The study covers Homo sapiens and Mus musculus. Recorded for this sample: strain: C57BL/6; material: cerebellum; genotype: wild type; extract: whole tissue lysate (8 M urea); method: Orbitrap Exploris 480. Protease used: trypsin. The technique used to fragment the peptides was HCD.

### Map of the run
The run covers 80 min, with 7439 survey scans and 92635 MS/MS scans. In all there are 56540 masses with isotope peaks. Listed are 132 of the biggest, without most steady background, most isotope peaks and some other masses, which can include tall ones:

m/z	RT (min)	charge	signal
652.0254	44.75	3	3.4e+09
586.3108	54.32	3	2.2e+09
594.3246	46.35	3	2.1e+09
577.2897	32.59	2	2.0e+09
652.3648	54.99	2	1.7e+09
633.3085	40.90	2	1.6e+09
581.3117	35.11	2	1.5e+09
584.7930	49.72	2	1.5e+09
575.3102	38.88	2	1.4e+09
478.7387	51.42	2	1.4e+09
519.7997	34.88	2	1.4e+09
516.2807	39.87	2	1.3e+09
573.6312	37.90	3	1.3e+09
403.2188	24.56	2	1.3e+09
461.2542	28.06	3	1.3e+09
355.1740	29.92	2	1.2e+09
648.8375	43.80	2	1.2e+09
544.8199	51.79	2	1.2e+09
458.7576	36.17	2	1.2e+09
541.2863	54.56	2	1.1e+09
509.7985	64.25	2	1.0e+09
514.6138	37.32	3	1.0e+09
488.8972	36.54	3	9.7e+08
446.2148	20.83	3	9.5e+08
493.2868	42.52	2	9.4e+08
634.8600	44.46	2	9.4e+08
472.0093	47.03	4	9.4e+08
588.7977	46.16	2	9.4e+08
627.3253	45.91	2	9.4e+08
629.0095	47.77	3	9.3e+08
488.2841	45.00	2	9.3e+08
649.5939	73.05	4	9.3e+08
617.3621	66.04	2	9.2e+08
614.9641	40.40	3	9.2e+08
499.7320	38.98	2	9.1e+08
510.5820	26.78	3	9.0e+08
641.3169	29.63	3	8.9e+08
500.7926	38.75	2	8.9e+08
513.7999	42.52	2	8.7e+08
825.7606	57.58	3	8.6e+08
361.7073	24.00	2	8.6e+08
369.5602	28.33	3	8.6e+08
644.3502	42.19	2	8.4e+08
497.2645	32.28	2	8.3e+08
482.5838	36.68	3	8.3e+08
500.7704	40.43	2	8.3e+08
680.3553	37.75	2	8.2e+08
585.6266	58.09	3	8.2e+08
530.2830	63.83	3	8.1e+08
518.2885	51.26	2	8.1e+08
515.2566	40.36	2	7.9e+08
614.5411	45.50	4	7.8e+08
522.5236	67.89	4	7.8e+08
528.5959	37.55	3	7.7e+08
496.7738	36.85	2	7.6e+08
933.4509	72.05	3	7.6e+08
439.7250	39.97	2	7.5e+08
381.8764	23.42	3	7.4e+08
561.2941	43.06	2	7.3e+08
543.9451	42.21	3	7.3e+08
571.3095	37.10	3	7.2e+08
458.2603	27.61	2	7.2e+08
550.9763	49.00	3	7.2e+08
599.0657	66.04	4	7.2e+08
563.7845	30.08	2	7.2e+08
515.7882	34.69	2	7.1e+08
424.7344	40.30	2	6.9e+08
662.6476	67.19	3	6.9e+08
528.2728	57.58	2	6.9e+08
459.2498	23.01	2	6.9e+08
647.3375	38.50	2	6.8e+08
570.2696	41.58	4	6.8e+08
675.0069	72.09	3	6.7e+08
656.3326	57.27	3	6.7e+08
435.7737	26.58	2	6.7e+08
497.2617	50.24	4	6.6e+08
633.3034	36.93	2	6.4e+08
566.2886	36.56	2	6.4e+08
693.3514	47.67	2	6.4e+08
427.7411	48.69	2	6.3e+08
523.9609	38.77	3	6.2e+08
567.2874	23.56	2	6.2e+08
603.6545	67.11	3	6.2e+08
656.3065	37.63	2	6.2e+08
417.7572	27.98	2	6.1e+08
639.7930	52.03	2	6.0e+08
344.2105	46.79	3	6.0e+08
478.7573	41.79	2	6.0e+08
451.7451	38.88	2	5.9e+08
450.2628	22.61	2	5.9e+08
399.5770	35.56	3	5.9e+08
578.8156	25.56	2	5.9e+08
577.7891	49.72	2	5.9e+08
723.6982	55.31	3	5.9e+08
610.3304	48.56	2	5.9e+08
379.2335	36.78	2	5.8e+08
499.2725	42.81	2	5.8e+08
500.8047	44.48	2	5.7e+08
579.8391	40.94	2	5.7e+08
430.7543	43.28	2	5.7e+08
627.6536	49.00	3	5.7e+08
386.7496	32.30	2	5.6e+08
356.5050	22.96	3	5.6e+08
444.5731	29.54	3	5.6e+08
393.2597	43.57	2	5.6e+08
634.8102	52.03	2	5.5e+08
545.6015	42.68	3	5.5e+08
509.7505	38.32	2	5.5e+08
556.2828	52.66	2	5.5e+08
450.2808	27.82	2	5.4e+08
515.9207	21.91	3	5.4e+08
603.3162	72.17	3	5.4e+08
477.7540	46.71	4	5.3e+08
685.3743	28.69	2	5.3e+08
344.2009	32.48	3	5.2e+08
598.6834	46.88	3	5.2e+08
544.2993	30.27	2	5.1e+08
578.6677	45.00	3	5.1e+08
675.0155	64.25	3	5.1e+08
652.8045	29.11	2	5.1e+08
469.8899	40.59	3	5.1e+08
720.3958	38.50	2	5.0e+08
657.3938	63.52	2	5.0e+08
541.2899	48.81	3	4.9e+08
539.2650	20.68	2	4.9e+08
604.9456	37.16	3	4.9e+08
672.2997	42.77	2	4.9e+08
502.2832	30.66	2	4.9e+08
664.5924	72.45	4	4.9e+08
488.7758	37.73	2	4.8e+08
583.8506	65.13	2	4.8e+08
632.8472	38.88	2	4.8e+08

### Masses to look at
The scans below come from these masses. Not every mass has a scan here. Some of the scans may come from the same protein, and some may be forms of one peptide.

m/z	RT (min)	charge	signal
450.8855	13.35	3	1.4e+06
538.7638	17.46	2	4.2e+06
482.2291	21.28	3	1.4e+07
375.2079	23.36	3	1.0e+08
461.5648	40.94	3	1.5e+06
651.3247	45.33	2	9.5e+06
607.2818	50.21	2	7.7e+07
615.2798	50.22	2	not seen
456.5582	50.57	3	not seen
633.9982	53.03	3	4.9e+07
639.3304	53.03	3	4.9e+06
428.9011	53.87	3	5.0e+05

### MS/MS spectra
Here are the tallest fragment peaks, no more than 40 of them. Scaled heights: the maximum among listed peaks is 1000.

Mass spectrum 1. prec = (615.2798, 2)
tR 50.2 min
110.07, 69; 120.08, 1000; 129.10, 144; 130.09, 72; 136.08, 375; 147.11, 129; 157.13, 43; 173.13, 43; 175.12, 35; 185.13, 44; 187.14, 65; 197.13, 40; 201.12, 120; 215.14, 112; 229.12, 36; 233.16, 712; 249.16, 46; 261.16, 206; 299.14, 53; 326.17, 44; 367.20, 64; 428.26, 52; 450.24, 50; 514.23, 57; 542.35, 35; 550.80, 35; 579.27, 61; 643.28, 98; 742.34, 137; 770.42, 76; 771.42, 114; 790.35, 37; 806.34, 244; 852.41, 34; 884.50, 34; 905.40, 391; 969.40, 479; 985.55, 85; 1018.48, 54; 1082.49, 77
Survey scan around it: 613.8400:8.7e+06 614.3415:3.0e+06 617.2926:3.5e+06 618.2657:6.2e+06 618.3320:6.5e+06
Peptide: FLYYEM[Oxidation]GYK
How sure: 99%
From: Glycerol-3-phosphate dehydrogenase, mitochondrial (Gpd2, Q64521)
Fragment annotation: imm(F) at 120.08 | y1-H2O at 129.10 | y1-NH3 at 130.09 | imm(Y) at 136.08 | y1 at 147.11 | a2 at 233.16 | b2 at 261.16 | y3 at 367.20 | y4-CH4SO at 450.24 | y4 at 514.23 | y5-CH4SO at 579.27 | y5 at 643.28 | y6-CH4SO at 742.34 | y6 at 806.34 | y7-CH4SO at 905.40 | y7 at 969.40 | y8 at 1082.49

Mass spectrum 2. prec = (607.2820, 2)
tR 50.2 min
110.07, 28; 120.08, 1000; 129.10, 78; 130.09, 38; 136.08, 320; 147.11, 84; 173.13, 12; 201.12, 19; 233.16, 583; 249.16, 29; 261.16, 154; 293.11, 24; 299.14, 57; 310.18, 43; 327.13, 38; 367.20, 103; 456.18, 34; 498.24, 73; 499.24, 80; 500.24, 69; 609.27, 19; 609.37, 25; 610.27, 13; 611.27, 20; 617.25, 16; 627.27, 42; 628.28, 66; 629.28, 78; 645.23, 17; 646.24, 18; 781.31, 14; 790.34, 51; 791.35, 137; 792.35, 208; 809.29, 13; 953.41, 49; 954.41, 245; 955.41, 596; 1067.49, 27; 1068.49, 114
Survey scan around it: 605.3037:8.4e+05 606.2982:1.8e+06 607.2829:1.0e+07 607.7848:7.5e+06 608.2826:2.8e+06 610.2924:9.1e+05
Against scan 1, the neutral mass is about 16.00 Da lighter. The peaks in common include scan 1's b2, y1 and y3. Moved by the same mass: scan 1's y4 to 498.24, y5 to 627.27, y6 to 790.34, y7 to 953.41.
Peptide: FLYYEMGYK
How sure: 99%
From: Glycerol-3-phosphate dehydrogenase, mitochondrial (Gpd2, Q64521)
Fragment annotation: imm(F) at 120.08 | y1-H2O at 129.10 | y1-NH3 at 130.09 | imm(Y) at 136.08 | y1 at 147.11 | a2 at 233.16 | b2 at 261.16 | int YE at 293.11 | int YY-CO at 299.14 | y2 at 310.18 | int YY at 327.13 | y3 at 367.20 | int YYE at 456.18 | y4 at 498.24 | y5-H2O at 609.27 | y5 at 627.27 | y6 at 790.34 | y7 at 953.41

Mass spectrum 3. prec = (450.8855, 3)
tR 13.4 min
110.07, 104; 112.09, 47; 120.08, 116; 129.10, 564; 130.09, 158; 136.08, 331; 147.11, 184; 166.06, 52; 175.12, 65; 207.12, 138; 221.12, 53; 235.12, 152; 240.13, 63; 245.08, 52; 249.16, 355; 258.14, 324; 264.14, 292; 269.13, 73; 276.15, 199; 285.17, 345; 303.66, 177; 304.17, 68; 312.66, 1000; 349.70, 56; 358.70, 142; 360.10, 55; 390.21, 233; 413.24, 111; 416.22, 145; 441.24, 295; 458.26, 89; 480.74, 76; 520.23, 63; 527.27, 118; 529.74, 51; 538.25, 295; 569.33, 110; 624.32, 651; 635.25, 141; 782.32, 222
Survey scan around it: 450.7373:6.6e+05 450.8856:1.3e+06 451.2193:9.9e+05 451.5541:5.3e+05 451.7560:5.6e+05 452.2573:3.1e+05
Peptide: RFHKFDEDEK
How sure: 99%
From: Glycerol-3-phosphate dehydrogenase, mitochondrial (Gpd2, Q64521)
Fragment annotation: imm(H) at 110.07 | imm(R-NH3) at 112.09 | imm(F) at 120.08 | y1-H2O at 129.10 | y1-NH3 at 130.09 | y1 at 147.11 | b3++ at 221.12 | int DE at 245.08 | y2-H2O at 258.14 | y2 at 276.15 | b4++ at 285.17 | b2 at 304.17 | b5-H2O++ at 349.70 | b5++ at 358.70 | int DED at 360.10 | a3 at 413.24 | b6++ at 416.22 | b3 at 441.24 | b7++ at 480.74 | y4 at 520.23 | b8-NH3++ at 529.74 | b8++ at 538.25 | b4 at 569.33 | y5 at 635.25 | y6 at 782.32

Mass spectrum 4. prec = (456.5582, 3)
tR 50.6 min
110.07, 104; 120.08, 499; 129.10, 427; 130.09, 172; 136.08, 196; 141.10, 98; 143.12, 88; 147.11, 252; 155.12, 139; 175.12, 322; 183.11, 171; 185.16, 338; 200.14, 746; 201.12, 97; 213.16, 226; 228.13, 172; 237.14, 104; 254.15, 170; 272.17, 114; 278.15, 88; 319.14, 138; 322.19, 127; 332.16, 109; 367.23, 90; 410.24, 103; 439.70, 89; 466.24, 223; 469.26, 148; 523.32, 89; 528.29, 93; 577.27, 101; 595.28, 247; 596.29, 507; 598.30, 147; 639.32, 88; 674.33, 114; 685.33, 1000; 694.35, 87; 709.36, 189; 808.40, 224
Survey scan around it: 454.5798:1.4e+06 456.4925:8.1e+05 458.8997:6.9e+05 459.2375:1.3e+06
Peptide: AIM[Oxidation]NLDVEQYR
How sure: 99%
From: Glycerol-3-phosphate dehydrogenase, mitochondrial (Gpd2, Q64521)
Fragment annotation: imm(Y) at 136.08 | y1 at 175.12 | b3 at 332.16 | y3 at 466.24 | y4-H2O at 577.27 | y4 at 595.28 | y5 at 694.35

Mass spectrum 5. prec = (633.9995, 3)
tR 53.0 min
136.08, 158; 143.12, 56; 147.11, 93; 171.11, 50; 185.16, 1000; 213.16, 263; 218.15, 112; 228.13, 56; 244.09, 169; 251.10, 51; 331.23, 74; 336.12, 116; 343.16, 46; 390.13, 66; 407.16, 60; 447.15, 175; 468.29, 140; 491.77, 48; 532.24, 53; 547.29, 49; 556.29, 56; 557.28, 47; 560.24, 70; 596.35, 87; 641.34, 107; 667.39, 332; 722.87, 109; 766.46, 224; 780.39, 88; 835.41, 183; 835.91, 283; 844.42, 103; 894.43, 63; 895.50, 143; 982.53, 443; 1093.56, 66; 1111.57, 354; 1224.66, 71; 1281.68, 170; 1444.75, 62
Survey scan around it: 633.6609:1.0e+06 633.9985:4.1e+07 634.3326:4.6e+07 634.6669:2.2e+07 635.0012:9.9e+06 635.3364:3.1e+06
Peptide: LVQDYGLESEVAQHLAK
How sure: 99%
From: Glycerol-3-phosphate dehydrogenase, mitochondrial (Gpd2, Q64521)
Fragment annotation: imm(Y) at 136.08 | int GL-CO at 143.12 | y1 at 147.11 | int GL at 171.11 | a2 at 185.16 | b2 at 213.16 | y2 at 218.15 | int VQ at 228.13 | int QD at 244.09 | y3 at 331.23 | int DYG at 336.12 | int VQD at 343.16 | int QDY at 407.16 | y4 at 468.29 | y9++ at 491.77 | y10-H2O++ at 547.29 | y10++ at 556.29 | y5 at 596.35 | y12++ at 641.34 | y6 at 667.39 | y13++ at 722.87 | y7 at 766.46 | y14++ at 780.39 | y15-H2O++ at 835.41 | y15-NH3++ at 835.91 | y15++ at 844.42 | y8 at 895.50 | y9 at 982.53 | y10-H2O at 1093.56 | y10 at 1111.57 | y11 at 1224.66 | y12 at 1281.68 | y13 at 1444.75

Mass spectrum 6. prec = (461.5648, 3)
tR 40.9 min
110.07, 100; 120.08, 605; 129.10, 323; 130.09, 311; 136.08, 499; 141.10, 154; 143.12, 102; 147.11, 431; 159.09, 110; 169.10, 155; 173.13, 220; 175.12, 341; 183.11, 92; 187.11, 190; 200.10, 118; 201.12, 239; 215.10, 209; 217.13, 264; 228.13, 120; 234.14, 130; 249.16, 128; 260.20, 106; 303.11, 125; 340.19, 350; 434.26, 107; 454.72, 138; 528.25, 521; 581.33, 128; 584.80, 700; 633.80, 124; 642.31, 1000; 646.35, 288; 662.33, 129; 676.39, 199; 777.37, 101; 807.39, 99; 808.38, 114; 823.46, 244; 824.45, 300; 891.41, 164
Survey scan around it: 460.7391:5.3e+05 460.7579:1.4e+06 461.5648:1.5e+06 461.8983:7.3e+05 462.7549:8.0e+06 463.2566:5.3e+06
Peptide: VDLFNDSNRFR
How sure: 99%
From: C2 domain-containing protein 5 (C2cd5, Q7TPS5)
Fragment annotation: imm(F) at 120.08 | y1 at 175.12 | a2 at 187.11 | b2 at 215.10 | y5++ at 340.19 | y7++ at 454.72 | y8++ at 528.25 | y9++ at 584.80 | y10-NH3++ at 633.80 | y10++ at 642.31 | y6-NH3 at 777.37 | y7-NH3 at 891.41

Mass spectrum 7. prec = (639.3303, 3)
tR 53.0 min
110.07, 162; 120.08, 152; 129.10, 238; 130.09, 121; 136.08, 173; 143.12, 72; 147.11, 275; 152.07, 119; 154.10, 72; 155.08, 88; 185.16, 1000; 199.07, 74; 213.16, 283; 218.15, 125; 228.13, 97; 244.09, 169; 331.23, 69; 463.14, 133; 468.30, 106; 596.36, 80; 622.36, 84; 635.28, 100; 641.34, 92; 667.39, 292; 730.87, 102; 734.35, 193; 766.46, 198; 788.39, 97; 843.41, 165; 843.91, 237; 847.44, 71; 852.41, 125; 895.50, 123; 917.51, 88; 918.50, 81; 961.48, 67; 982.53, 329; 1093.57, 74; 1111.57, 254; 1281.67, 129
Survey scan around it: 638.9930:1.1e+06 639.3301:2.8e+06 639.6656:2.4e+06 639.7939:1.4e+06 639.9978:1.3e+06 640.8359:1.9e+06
Peptide: no reliable match

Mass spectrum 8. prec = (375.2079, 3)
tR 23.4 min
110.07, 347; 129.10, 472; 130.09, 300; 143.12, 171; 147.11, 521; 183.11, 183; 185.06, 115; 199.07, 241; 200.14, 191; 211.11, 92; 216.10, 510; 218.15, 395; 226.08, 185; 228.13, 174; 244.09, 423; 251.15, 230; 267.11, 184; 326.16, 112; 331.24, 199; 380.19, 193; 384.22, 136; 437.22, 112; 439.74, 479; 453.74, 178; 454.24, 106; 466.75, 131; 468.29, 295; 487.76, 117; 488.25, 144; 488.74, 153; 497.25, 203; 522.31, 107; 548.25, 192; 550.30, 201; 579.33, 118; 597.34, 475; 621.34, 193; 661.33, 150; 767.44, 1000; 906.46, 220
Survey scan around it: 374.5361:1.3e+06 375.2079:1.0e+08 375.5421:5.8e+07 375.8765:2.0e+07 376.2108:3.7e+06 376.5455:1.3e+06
Peptide: INEGLEHLAK
How sure: 99%
From: Gamma-soluble NSF attachment protein (Napg, Q9CWZ7)
Fragment annotation: imm(H) at 110.07 | y1-H2O at 129.10 | y1-NH3 at 130.09 | y1 at 147.11 | a2 at 200.14 | b2-NH3 at 211.11 | int NE-CO at 216.10 | y2 at 218.15 | int NE-H2O at 226.08 | b2 at 228.13 | int NE at 244.09 | int HL at 251.15 | int EH at 267.11 | y3 at 331.24 | int LEH at 380.19 | y7++ at 384.22 | y8-H2O++ at 439.74 | b8++ at 453.74 | y4 at 468.29 | y9-NH3++ at 497.25 | y5-H2O at 579.33 | y5 at 597.34 | y7 at 767.44 | b8 at 906.46

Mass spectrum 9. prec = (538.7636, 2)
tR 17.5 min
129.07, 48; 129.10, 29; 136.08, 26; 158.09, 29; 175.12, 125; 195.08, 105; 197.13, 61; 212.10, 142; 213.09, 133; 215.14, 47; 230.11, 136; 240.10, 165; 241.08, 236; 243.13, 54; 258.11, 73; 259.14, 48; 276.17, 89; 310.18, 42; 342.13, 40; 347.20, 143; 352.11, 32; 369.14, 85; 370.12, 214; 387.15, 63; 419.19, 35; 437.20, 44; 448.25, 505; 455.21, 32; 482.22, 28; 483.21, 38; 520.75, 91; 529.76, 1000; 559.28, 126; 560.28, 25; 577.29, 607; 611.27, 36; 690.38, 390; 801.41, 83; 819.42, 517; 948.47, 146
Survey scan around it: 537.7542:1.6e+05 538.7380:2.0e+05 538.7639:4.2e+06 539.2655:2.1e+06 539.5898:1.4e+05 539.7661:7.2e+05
Peptide: QEELETATR
How sure: 99%
From: Glycerol-3-phosphate dehydrogenase, mitochondrial (Gpd2, Q64521)
Fragment annotation: y1-NH3 at 158.09 | y1 at 175.12 | int EL-CO at 215.14 | a2 at 230.11 | b2-H2O at 240.10 | b2-NH3 at 241.08 | int EL at 243.13 | b2 at 258.11 | y2-NH3 at 259.14 | y2 at 276.17 | y3 at 347.20 | b3-H2O at 369.14 | b3-NH3 at 370.12 | b3 at 387.15 | y4 at 448.25 | b4-H2O at 482.22 | b4-NH3 at 483.21 | precursor-H2O++ at 529.76 | y5-H2O at 559.28 | y5 at 577.29 | b5-H2O at 611.27 | y6 at 690.38 | y7-H2O at 801.41 | y7 at 819.42 | y8 at 948.47

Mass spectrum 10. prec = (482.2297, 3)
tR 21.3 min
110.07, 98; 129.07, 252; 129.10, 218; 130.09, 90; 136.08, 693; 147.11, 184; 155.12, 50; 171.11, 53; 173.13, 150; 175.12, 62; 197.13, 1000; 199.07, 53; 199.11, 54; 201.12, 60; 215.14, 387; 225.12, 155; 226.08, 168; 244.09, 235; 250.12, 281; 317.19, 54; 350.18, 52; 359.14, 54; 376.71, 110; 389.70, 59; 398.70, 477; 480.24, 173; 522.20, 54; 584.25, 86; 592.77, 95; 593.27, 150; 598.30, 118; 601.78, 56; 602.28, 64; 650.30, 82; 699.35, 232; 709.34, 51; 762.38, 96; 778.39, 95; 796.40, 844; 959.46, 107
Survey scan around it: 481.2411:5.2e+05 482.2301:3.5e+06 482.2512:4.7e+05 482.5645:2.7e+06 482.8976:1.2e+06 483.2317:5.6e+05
Peptide: EIENYPTC[Carbamidomethyl]YKK
How sure: 99%
From: Gamma-soluble NSF attachment protein (Napg, Q9CWZ7)
Fragment annotation: y1-H2O at 129.10 | y1-NH3 at 130.09 | imm(Y) at 136.08 | y1 at 147.11 | int PT-CO at 171.11 | int PT at 199.11 | a2 at 215.14 | b2-H2O at 225.12 | int EN-H2O at 226.08 | int EN at 244.09 | y5++ at 350.18 | int PTC[Carbamidomethyl] at 359.14 | y6-H2O++ at 389.70 | y6++ at 398.70 | y7++ at 480.24 | int YPTC[Carbamidomethyl] at 522.20 | y9-H2O++ at 592.77 | y9-NH3++ at 593.27 | y4 at 598.30 | y9++ at 601.78 | y9++ M+1 at 602.28 | int PTC[Carbamidomethyl]YK at 650.30 | y5 at 699.35 | y6-H2O at 778.39 | y6 at 796.40 | y7 at 959.46

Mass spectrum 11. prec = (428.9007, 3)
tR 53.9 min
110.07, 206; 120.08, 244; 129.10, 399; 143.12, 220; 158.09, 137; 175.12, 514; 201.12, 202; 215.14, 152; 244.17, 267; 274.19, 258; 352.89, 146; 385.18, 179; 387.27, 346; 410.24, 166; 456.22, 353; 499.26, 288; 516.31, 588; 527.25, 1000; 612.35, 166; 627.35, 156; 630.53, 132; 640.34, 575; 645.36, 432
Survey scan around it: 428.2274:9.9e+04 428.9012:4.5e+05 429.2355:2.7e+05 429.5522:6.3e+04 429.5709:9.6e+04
Peptide: [Acetyl]-ADRAALEELVR
How sure: 99%
From: Histidine--tRNA ligase, cytoplasmic (Hars1, Q61035)
Fragment annotation: y1-NH3 at 158.09 | y1 at 175.12 | y2 at 274.19 | b3 at 385.18 | y3 at 387.27 | b4 at 456.22 | a5 at 499.26 | y4 at 516.31 | b5 at 527.25 | y5-H2O at 627.35 | b6 at 640.34 | y5 at 645.36

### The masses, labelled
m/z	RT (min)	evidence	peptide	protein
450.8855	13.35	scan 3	RFHKFDEDEK	Gpd2
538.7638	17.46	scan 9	QEELETATR	Gpd2
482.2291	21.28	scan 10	EIENYPTC[Carbamidomethyl]YKK	Napg
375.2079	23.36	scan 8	INEGLEHLAK	Napg
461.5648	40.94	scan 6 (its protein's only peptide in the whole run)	VDLFNDSNRFR	C2cd5 (rests on one peptide)
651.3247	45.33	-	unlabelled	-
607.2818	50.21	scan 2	FLYYEMGYK	Gpd2
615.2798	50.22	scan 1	FLYYEM[Oxidation]GYK	Gpd2
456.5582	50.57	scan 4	AIM[Oxidation]NLDVEQYR	Gpd2
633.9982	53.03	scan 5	LVQDYGLESEVAQHLAK	Gpd2
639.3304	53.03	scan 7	unlabelled	-
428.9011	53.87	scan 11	[Acetyl]-ADRAALEELVR	Hars1

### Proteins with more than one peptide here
- Scans 1, 2, 3, 4, 5 and 9: 5 peptides of Glycerol-3-phosphate dehydrogenase, mitochondrial (Gpd2, Q64521). These scans cover residues 125-135, 483-499, 589-606 and 631-640 of its 727 residues.
- Scans 8 and 10: 2 peptides of Gamma-soluble NSF attachment protein (Napg, Q9CWZ7). These scans cover residues 6-15 and 186-196 of its 312 residues.